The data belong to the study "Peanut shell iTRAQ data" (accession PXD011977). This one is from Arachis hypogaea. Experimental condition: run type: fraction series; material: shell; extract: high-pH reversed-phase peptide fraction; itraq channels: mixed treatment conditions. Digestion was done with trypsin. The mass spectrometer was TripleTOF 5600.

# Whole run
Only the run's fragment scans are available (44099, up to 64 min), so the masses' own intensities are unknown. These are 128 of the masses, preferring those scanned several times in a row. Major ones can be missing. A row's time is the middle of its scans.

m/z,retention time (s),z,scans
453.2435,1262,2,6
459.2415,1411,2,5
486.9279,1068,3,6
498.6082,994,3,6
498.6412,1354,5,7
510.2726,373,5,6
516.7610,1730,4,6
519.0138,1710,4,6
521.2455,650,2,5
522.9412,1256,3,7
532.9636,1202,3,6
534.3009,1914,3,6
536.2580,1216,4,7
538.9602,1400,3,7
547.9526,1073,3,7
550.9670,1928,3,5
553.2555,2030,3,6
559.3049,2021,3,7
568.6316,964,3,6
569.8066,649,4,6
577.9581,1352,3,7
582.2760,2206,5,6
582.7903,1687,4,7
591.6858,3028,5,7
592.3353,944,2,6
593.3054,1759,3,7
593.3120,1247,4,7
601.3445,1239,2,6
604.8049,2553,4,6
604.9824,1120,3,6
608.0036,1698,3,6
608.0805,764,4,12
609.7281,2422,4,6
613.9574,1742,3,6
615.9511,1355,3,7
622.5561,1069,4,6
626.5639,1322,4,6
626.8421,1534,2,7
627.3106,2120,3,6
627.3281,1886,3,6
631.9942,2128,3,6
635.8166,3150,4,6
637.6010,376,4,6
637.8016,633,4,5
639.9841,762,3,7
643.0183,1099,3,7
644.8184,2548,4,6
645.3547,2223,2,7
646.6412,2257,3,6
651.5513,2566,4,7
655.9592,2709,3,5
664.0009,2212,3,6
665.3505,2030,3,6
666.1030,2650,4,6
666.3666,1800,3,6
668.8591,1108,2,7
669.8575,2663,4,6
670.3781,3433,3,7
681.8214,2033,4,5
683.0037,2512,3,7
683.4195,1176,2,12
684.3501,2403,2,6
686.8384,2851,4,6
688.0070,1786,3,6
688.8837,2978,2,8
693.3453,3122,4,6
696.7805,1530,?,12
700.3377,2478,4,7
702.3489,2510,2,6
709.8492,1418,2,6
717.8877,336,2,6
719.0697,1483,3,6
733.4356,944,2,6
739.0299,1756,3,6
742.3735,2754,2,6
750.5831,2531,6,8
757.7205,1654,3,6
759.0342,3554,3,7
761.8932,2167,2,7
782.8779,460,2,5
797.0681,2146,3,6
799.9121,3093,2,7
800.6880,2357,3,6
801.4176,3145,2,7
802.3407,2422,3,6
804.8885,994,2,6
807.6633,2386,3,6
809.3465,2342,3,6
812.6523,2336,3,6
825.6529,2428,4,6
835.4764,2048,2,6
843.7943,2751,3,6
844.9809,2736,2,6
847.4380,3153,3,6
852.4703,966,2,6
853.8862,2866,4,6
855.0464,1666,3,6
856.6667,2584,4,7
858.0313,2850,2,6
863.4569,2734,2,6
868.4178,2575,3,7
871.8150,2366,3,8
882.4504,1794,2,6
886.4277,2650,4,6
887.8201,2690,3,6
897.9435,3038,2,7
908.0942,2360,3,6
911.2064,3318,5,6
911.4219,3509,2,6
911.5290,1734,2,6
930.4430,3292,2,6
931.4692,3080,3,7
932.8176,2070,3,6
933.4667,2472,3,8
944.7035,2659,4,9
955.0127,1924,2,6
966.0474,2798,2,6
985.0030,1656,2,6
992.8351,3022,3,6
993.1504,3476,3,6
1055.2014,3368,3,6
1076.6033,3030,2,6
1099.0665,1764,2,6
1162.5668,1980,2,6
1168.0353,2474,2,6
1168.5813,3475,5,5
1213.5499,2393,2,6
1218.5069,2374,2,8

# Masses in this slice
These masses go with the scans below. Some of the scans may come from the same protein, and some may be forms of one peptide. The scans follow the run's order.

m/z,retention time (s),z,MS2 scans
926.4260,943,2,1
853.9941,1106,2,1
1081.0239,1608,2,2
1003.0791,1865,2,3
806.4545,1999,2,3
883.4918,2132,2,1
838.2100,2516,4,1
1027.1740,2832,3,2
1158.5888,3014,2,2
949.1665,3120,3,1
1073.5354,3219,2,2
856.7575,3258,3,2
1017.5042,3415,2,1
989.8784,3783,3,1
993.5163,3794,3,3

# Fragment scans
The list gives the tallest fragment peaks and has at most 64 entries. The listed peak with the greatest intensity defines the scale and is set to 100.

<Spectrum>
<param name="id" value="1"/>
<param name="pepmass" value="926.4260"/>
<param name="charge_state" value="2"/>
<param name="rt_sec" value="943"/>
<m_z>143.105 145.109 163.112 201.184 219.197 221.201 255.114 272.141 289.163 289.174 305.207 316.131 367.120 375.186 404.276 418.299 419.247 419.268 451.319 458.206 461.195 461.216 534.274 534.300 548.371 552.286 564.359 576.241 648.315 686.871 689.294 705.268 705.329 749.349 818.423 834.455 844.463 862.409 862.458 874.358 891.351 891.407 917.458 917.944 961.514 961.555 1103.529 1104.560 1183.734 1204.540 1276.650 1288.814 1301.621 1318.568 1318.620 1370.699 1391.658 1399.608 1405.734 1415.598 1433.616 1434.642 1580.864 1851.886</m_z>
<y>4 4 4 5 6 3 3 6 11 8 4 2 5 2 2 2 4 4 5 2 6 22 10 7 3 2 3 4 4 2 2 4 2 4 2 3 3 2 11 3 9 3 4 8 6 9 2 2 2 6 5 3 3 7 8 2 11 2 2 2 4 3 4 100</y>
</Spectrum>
Best hit: (+304.21)-NDNTLVWEDGDNR [high]
Source protein: CBM20 domain-containing protein (Ahy_B09g099418, A0A444XTP1)
Fragment assignments:
mz,ion
289.16,y2 +NR
461.22,y4 +GD
576.24,y5 +D
705.27,y6 +E
891.35,y7 +W
1103.53,y9 +LV
1204.54,y10 +T
1318.62,y11 +N
1433.62,y12 +D
419.25,b1 +(+304.21)-N
534.27,b2 +D
648.32,b3 +N
862.46,b5 +TL
961.51,b6 +V
1276.65,b8 +WE
1391.66,b9 +D
1415.60,y12-H2O
844.46,b5-H2O
834.46,a5
917.94,precursor-NH3²⁺
305.21,tag ion

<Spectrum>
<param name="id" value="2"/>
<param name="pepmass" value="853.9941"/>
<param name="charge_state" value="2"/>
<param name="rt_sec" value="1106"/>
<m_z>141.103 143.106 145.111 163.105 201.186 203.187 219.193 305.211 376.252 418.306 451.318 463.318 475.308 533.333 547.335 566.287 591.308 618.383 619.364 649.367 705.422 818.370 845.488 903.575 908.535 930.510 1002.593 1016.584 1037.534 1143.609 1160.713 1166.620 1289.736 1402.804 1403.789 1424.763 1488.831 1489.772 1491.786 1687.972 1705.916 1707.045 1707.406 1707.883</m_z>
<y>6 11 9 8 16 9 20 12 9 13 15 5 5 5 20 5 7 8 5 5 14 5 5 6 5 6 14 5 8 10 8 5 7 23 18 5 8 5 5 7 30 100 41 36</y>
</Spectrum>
Best hit: (+304.21)-LEASPAGVNLK(+304.21) [high]
Source protein: CBM20 domain-containing protein (Ahy_B09g099418, A0A444XTP1)
Fragment assignments:
mz,ion
451.32,y1 +K(+304.21)
1160.71,y9
1289.74,y10 +E
547.34,b2 +(+304.21)-LE
618.38,b3 +A
705.42,b4 +S
930.51,b7 +PAG
1143.61,b9 +VN
845.49,precursor-NH3²⁺
305.21,tag ion

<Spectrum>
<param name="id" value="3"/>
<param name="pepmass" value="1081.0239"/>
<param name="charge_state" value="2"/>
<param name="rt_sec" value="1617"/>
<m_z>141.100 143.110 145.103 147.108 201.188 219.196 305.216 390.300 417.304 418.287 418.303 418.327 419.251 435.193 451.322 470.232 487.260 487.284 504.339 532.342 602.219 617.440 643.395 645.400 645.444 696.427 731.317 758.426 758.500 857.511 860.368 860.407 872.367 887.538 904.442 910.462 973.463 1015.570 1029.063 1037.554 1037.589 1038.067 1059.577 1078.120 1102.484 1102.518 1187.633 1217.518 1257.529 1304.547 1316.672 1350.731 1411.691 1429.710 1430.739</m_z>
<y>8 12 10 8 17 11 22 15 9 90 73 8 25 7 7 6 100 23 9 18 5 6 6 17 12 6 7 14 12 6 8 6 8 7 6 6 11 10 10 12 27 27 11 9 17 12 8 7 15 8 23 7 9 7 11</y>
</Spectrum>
Best hit: (+304.21)-LPQDVSDEIEEDPTGGR [high]
Source protein: Splicing factor 3B subunit (Ahy_A09g041801, A0A445BDU9)
Fragment assignments:
mz,ion
487.26,y5
860.37,y8 +EED
973.46,y9 +I
1102.52,y10 +E
1217.52,y11 +D
1304.55,y12 +S
418.30,b1 +(+304.21)-L
758.43,b4 +PQD
857.51,b5 +V
1059.58,b7 +SD
1430.74,b10 +EIE
470.23,y5-NH3
390.30,a1
305.22,tag ion

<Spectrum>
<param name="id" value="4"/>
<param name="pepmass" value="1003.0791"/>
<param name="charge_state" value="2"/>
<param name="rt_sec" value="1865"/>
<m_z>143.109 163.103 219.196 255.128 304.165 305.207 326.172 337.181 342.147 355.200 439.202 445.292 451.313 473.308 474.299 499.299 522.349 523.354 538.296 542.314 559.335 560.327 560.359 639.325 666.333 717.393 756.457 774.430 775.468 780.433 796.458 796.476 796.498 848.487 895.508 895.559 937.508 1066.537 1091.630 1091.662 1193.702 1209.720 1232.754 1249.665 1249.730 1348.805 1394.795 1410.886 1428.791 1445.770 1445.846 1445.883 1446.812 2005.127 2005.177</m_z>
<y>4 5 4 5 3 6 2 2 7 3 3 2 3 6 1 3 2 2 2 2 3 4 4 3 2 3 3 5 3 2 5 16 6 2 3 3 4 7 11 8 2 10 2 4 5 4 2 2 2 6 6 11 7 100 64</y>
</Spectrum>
Best hit: (+304.21)-PASPVGTPVVPSLPLNR [fairly high]
Source protein: Histone H2B (Ahy_A01g003225, A0A445ESG0)
Fragment assignments:
mz,ion
499.30,y4
796.48,y7 +PSL
1091.66,y10 +PVV
1249.73,y12 +GT
1348.81,y13 +V
1445.85,y14 +P
473.31,b2 +(+304.21)-PA
560.33,b3 +S
756.46,b5 +PV
1209.72,b10
542.31,b3-H2O
2005.18,precursor

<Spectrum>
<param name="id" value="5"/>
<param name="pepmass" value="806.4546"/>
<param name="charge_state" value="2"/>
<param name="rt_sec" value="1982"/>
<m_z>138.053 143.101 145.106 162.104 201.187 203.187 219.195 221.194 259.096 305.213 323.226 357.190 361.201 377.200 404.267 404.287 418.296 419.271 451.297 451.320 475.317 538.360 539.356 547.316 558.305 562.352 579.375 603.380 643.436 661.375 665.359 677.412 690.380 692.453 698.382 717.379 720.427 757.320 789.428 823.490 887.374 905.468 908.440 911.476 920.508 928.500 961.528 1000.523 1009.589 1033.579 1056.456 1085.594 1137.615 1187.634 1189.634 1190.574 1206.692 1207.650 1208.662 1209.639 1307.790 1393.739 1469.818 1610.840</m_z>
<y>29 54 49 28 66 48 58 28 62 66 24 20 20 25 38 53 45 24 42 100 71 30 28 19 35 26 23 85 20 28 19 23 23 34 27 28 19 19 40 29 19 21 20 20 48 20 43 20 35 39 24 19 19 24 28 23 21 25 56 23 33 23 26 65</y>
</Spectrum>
Best hit: (+304.21)-VAQWMLQK(+304.21) [high]
Source protein: Adenosine kinase (Ahy_A02g005504, A0A445E7D6)
Fragment assignments:
mz,ion
451.32,y1 +K(+304.21)
579.38,y2 +Q
692.45,y3 +L
823.49,y4 +M
1009.59,y5 +W
1208.66,y7 +AQ
404.29,b1 +(+304.21)-V
475.32,b2 +A
603.38,b3 +Q
920.51,b5 +WM
1033.58,b6 +L
562.35,y2-NH3
305.21,tag ion

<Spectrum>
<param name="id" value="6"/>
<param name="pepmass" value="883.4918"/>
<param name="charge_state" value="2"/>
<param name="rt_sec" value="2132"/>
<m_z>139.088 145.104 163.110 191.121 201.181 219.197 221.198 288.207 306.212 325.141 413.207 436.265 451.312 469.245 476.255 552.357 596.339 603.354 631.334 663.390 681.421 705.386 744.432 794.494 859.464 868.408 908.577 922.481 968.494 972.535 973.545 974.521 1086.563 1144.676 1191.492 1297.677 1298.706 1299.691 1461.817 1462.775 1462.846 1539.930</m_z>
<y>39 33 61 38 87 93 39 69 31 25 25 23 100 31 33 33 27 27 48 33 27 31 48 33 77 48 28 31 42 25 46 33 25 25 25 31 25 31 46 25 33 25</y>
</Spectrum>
Best hit: (+304.21)-YYIDIIETK(+304.21) [high]
Source protein: Ubiquitin fusion degradation protein (Ahy_B03g062462, A0A444ZU76)
Fragment assignments:
mz,ion
451.31,y1 +K(+304.21)
552.36,y2 +T
681.42,y3 +E
794.49,y4 +I
631.33,b2 +(+304.21)-YY
744.43,b3 +I
859.46,b4 +D
972.54,b5 +I
663.39,y3-H2O
1297.68,b8-H2O
603.35,a2

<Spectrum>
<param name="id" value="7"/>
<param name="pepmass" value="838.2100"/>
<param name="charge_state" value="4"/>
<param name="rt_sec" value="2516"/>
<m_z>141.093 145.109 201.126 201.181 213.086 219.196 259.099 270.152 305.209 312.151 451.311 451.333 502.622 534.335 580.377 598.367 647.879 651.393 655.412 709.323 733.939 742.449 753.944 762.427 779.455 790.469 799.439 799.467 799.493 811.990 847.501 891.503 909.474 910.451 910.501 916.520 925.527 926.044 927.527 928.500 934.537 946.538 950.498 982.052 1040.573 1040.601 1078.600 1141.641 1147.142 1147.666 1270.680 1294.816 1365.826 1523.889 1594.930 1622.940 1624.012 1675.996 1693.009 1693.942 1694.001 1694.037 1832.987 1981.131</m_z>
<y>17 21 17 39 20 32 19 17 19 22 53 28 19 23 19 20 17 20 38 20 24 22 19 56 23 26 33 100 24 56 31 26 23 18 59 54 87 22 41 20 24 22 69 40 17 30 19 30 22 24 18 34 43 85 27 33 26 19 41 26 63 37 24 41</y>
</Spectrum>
Best hit: (+304.21)-K(+304.21)QTTVQATGVASSLVETIQGSGFK(+304.21) [high]
Source protein: Uncharacterized protein (Ahy_B05g075981, A0A444Z2E0)
Fragment assignments:
mz,ion
451.31,y1 +K(+304.21)
655.41,y3 +GF
742.45,y4 +S
799.47,y5 +G
927.53,y6 +Q
1040.60,y7 +I
1141.64,y8 +T
1270.68,y9 +E
534.34,b4²⁺
1294.82,b6 +VQ
1365.83,b7 +A
733.94,b8²⁺ +T
1523.89,b9 +G
1622.94,b10 +V
811.99,b10²⁺
1694.00,b11 +A
847.50,b11²⁺
934.54,b13²⁺ +SS
1981.13,b14 +L
580.38,y2-H2O
910.50,y6-NH3
753.94,b9-NH3²⁺
1676.00,b11-H2O
925.53,b13-H2O²⁺
926.04,b13-NH3²⁺
1147.14,b17-NH3²⁺
305.21,tag ion

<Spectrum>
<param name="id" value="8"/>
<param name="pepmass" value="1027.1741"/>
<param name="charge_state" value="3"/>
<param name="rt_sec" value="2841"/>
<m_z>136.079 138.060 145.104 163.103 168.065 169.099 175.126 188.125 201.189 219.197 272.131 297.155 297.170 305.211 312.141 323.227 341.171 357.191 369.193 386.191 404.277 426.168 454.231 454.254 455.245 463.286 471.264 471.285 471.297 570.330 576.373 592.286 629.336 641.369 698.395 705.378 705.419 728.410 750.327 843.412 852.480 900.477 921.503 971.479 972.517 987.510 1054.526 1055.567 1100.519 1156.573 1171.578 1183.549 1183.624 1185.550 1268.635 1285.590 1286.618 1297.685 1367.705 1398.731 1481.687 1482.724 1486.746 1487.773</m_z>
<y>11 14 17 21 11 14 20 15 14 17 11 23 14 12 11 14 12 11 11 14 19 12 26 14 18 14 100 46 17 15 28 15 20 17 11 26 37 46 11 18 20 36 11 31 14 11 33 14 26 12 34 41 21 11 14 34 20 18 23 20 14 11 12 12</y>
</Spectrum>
Best hit: (+304.21)-GTLEFSDELANLSINAEAGDSAVPAQR [high]
Source protein: Beta-adaptin-like protein (Ahy_B10g105006, A0A444X7B5)
Fragment assignments:
mz,ion
471.26,y4
570.33,y5 +V
641.37,y6 +A
728.41,y7 +S
971.48,y10 +AGD
1100.52,y11 +E
1171.58,y12 +A
1285.59,y13 +N
463.29,b2 +(+304.21)-GT
576.37,b3 +L
705.42,b4 +E
852.48,b5 +F
1054.53,b7 +SD
1367.71,b10 +ELA
357.19,y3-NH3
921.50,b6-H2O
297.16,PAQ internal
305.21,tag ion

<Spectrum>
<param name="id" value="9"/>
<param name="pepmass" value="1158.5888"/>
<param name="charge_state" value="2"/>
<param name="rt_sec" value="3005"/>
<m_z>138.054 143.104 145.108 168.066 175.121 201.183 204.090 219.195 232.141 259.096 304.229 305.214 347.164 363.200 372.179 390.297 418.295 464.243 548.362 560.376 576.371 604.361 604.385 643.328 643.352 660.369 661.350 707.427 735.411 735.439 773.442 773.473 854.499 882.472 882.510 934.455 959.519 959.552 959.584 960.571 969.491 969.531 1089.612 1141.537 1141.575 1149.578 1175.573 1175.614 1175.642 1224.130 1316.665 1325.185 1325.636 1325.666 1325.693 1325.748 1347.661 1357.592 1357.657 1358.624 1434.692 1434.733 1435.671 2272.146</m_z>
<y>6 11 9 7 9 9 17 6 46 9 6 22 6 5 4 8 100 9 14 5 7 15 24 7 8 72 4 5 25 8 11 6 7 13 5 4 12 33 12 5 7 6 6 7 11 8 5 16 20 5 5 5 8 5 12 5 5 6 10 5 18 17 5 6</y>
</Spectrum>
Best hit: (+304.21)-IWMFSGDTDSVIPVTSTR [low]; (+304.21)-IWMFSGDTDSVLPVTSTR [low]
Mass alone cannot separate the I and L versions.
Source protein: Carboxypeptidase (Ahy_A01g001402, A0A445EN51)
Fragment assignments, assuming the first:
mz,ion
175.12,y1 +R
363.20,y3 +ST
464.24,y4 +T
660.37,y6 +PV
773.44,y7 +I
959.55,y9 +SV
1175.61,y11 +TD
1347.66,y13 +GD
1434.69,y14 +S
418.30,b1 +(+304.21)-I
604.39,b2 +W
735.41,b3 +M
882.47,b4 +F
969.53,b5 +S
1141.58,b7 +GD
1357.66,b9 +TD
643.35,y6-NH3
854.50,y8-H2O
390.30,a1
576.37,a2
707.43,a3
1149.58,precursor-H2O²⁺
305.21,tag ion

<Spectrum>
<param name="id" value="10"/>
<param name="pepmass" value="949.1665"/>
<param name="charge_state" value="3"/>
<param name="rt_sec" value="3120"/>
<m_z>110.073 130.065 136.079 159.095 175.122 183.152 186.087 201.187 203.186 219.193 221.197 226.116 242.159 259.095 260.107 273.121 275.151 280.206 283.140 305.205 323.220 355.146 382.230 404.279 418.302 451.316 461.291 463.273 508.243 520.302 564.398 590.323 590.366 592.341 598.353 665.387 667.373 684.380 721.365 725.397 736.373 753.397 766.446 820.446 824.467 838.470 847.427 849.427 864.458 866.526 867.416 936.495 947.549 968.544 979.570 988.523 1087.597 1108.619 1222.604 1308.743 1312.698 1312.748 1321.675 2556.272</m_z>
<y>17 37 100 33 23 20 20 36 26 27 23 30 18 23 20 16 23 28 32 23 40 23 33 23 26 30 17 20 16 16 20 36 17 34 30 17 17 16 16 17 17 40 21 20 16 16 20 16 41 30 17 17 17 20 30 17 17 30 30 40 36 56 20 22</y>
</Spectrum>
Best hit: (+304.21)-SSLGSQGWDVLVPGAVSGTLVQVER [fairly high]
Source protein: CBM20 domain-containing protein (Ahy_B09g099418, A0A444XTP1)
Fragment assignments:
mz,ion
175.12,y1 +R
988.52,y9
1087.60,y10 +V
1312.70,y13 +PGA
592.34,b3 +(+304.21)-SSL
864.46,b6 +GSQ
1222.60,b9 +GWD
1321.68,b10 +V
847.43,b6-NH3

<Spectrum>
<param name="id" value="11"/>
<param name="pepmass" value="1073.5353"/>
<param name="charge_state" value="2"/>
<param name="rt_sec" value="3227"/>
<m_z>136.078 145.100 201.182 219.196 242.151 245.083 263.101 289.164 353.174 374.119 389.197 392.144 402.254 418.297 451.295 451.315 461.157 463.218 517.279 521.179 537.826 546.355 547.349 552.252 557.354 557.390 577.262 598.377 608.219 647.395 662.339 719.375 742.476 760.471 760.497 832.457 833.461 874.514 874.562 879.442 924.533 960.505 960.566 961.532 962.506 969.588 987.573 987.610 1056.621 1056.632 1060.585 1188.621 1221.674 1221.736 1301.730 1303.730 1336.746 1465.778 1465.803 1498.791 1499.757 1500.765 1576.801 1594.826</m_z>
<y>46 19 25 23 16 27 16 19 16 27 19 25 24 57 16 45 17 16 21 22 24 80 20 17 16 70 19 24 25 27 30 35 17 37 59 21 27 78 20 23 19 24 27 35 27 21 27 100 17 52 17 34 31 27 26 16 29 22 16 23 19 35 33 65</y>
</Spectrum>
Best hit: (+304.21)-LQTLNLSFDEEYVAAE [high]
Source protein: Uncharacterized protein (Ahy_B05g075981, A0A444Z2E0)
Fragment assignments:
mz,ion
389.20,y4
418.30,b1 +(+304.21)-L
546.36,b2 +Q
647.40,b3 +T
760.50,b4 +L
874.51,b5 +N
987.61,b6 +L
1221.74,b8 +SF
1336.75,b9 +D
1465.78,b10 +E
1594.83,b11 +E
742.48,b4-H2O
969.59,b6-H2O
1056.63,b7-H2O
1576.80,b11-H2O
242.15,VAA internal
374.12,DEE internal
392.14,FDE internal
463.22,LSFD internal
136.08,imm. Y

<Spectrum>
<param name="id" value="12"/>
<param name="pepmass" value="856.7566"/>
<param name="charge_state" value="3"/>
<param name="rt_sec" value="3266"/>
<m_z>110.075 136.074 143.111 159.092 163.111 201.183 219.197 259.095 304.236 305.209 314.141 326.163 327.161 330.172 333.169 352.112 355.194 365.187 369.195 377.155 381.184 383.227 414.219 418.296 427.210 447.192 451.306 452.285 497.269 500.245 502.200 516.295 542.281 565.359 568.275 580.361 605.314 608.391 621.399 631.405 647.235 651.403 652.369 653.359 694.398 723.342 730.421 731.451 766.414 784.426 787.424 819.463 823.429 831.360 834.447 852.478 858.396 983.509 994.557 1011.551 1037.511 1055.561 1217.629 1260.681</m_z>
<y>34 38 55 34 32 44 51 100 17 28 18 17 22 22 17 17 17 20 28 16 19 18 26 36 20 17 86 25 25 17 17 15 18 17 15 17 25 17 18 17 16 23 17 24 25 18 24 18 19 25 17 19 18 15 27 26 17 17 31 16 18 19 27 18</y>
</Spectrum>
Best hit: (+304.21)-FLEASMAYVSGNPIMSDK(+304.21) [fairly high]
Source protein: PGR5-like protein (Ahy_A01g002316, A0A445EQI1)
Fragment assignments:
mz,ion
784.43,y4
994.56,y6 +PI
452.29,b1 +(+304.21)-F
565.36,b2 +L
694.40,b3 +E
852.48,b5 +AS
983.51,b6 +M
1217.63,b8 +AY
766.41,y4-H2O
136.07,imm. Y

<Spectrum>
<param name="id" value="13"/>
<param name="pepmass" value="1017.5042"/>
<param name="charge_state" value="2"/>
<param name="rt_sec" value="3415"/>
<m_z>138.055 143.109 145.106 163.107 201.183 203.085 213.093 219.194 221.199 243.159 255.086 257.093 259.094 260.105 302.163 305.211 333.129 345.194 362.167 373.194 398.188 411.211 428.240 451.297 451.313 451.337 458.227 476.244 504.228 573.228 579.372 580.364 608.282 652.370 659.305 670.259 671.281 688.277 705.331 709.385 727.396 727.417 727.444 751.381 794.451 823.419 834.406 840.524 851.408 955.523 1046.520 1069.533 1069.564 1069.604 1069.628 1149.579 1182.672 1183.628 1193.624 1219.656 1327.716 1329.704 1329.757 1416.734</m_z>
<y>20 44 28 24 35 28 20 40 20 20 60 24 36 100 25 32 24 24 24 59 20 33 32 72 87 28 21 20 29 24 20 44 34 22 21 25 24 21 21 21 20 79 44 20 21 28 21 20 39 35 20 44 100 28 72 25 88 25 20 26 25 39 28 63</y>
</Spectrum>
Best hit: AMGIMNSFINDIFEK(+304.21) [high]
Source protein: Histone H2B (Ahy_A01g003225, A0A445ESG0)
Fragment assignments:
mz,ion
451.31,y1 +K(+304.21)
580.36,y2 +E
727.42,y3 +F
840.52,y4 +I
955.52,y5 +D
1069.56,y6 +N
1182.67,y7 +I
1329.76,y8 +F
203.09,b2 +AM
260.11,b3 +G
373.19,b4 +I
504.23,b5 +M
688.28,b7-NH3
345.19,a4
305.21,tag ion

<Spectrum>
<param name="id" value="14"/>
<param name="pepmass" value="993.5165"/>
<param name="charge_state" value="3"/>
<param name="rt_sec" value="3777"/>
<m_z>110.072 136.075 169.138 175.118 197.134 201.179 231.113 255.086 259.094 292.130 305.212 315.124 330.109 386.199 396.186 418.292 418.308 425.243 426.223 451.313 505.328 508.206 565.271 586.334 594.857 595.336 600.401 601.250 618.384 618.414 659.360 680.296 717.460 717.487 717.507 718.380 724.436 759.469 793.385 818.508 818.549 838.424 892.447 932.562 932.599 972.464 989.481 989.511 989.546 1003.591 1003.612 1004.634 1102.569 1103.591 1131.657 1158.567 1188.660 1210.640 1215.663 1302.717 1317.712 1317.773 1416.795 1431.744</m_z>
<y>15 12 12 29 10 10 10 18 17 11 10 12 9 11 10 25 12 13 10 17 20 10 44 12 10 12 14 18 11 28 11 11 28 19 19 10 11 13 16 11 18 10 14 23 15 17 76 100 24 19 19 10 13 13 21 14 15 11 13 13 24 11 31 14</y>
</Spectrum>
Best hit: (+304.21)-LSLVTNAQGEVMESLLPVLDNFER [high]
Source protein: GrpE protein homolog (Ahy_B10g101863, A0A444X0M6)
Fragment assignments:
mz,ion
175.12,y1 +R
565.27,y4 +NFE
680.30,y5 +D
793.39,y6 +L
892.45,y7 +V
989.51,y8 +P
1102.57,y9 +L
1215.66,y10 +L
1302.72,y11 +S
1431.74,y12 +E
418.29,b1 +(+304.21)-L
505.33,b2 +S
618.41,b3 +L
717.49,b4 +V
932.56,b6 +TN
1003.61,b7 +A
1131.66,b8 +Q
1317.71,b10 +GE
1416.80,b11 +V
972.46,y8-NH3
600.40,b3-H2O
231.11,VM internal
386.20,VTNA internal
305.21,tag ion

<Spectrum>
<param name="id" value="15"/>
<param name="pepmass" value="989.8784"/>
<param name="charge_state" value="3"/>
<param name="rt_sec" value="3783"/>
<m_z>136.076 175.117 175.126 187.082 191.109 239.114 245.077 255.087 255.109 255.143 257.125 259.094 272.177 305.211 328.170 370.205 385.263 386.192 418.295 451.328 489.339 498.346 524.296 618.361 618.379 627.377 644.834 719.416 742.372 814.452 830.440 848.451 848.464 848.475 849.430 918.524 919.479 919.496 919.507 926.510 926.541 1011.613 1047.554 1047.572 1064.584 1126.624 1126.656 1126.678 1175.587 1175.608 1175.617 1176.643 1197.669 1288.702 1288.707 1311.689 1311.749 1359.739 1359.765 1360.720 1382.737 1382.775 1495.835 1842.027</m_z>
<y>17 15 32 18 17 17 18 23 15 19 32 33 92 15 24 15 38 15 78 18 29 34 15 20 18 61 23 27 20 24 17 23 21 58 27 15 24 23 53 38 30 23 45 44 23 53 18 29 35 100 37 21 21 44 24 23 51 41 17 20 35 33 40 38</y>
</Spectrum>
Best hit: (+304.21)-IAETEAQQIALLANASLLADELLPR [high]
Source protein: Exocyst component Exo84 C-terminal domain-containing protein (Ahy_A04g021643, A0A445DLH5)
Fragment assignments:
mz,ion
175.12,y1 +R
272.18,y2 +P
385.26,y3 +L
498.35,y4 +L
627.38,y5 +E
926.54,y8 +LAD
1126.66,y10 +SL
1197.67,y11 +A
1311.75,y12 +N
1382.78,y13 +A
1495.84,y14 +L
418.30,b1 +(+304.21)-I
489.34,b2 +A
618.38,b3 +E
719.42,b4 +T
848.46,b5 +E
919.51,b6 +A
1047.55,b7 +Q
1175.62,b8 +Q
1288.71,b9 +I
1359.74,b10 +A
1842.03,b15
255.14,y2-NH3
830.44,b5-H2O
245.08,DE internal
257.13,QQ internal
305.21,tag ion

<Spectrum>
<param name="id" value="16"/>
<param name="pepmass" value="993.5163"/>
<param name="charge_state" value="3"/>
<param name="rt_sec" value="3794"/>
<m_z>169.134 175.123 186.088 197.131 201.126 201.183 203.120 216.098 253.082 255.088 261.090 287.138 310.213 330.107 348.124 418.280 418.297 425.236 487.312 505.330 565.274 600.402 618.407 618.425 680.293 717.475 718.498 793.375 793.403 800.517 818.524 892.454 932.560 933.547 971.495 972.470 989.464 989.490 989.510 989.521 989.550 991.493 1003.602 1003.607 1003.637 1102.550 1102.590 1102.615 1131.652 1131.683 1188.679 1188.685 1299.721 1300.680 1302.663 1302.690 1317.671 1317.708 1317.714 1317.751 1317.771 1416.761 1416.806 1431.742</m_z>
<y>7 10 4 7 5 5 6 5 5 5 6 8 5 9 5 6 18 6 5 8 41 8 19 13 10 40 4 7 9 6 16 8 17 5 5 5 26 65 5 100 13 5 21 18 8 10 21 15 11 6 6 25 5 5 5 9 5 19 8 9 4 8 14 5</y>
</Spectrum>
Same precursor as scan 14 and at about the same time. Shared peaks include scan 14's y4, y5, y6, y7, y8, y9, y11 and y12.
Best hit: (+304.21)-LSLVTNAQGEVMESLLPVLDNFER [high]
Source protein: GrpE protein homolog (Ahy_B10g101863, A0A444X0M6)
Fragment assignments:
mz,ion
565.27,y4
680.29,y5 +D
793.38,y6 +L
892.45,y7 +V
989.51,y8 +P
1102.59,y9 +L
1302.69,y11 +SL
1431.74,y12 +E
418.30,b1 +(+304.21)-L
505.33,b2 +S
618.41,b3 +L
717.48,b4 +V
818.52,b5 +T
932.56,b6 +N
1003.61,b7 +A
1131.65,b8 +Q
1188.69,b9 +G
1317.71,b10 +E
1416.81,b11 +V
287.14,y2-NH3
971.50,y8-H2O
972.47,y8-NH3
487.31,b2-H2O
600.40,b3-H2O
800.52,b5-H2O
1299.72,b10-H2O
1300.68,b10-NH3
186.09,NA internal
216.10,TN internal
261.09,ME internal
310.21,LPV internal
348.12,MES internal
425.24,PVLD internal

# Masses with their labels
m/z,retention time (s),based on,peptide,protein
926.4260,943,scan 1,(+304.21)-NDNTLVWEDGDNR,CBM20 domain-containing protein (A0A444XTP1)
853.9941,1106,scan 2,(+304.21)-LEASPAGVNLK(+304.21),CBM20 domain-containing protein (A0A444XTP1)
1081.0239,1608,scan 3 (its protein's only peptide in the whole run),(+304.21)-LPQDVSDEIEEDPTGGR,Splicing factor 3B subunit (A0A445BDU9) (rests on one peptide)
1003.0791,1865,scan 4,(+304.21)-PASPVGTPVVPSLPLNR,Histone H2B (A0A445ESG0)
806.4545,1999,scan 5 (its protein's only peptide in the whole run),(+304.21)-VAQWMLQK(+304.21),Adenosine kinase (A0A445E7D6) (rests on one peptide)
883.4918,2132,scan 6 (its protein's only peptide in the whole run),(+304.21)-YYIDIIETK(+304.21),Ubiquitin fusion degradation protein (A0A444ZU76) (rests on one peptide)
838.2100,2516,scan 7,(+304.21)-K(+304.21)QTTVQATGVASSLVETIQGSGFK(+304.21),Uncharacterized protein (A0A444Z2E0)
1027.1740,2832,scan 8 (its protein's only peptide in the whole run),(+304.21)-GTLEFSDELANLSINAEAGDSAVPAQR,Beta-adaptin-like protein (A0A444X7B5) (rests on one peptide)
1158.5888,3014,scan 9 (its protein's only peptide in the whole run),(+304.21)-IWMFSGDTDSVIPVTSTR (I or L uncertain),Carboxypeptidase (A0A445EN51) (rests on one peptide)
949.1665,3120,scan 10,(+304.21)-SSLGSQGWDVLVPGAVSGTLVQVER,CBM20 domain-containing protein (A0A444XTP1)
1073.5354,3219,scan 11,(+304.21)-LQTLNLSFDEEYVAAE,Uncharacterized protein (A0A444Z2E0)
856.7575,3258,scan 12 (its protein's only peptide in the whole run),(+304.21)-FLEASMAYVSGNPIMSDK(+304.21),PGR5-like protein (A0A445EQI1) (rests on one peptide)
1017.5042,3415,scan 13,AMGIMNSFINDIFEK(+304.21),Histone H2B (A0A445ESG0)
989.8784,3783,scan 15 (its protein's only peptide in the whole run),(+304.21)-IAETEAQQIALLANASLLADELLPR,Exocyst component Exo84 C-terminal domain-containing protein (A0A445DLH5) (rests on one peptide)
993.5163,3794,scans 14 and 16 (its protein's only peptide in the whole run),(+304.21)-LSLVTNAQGEVMESLLPVLDNFER,GrpE protein homolog (A0A444X0M6) (rests on one peptide)

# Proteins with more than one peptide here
- Scans 1, 2 and 10: 3 peptides of CBM20 domain-containing protein (Ahy_B09g099418, A0A444XTP1). These scans cover residues 145-157, 703-727 and 836-846 of its 1222 residues.
- Scans 4 and 13: 2 peptides of Histone H2B (Ahy_A01g003225, A0A445ESG0). These scans cover residues 79-93 and 233-249 of its 344 residues.
- Scans 7 and 11: 2 peptides of Uncharacterized protein (Ahy_B05g075981, A0A444Z2E0). These scans cover residues 226-265 of its 265 residues.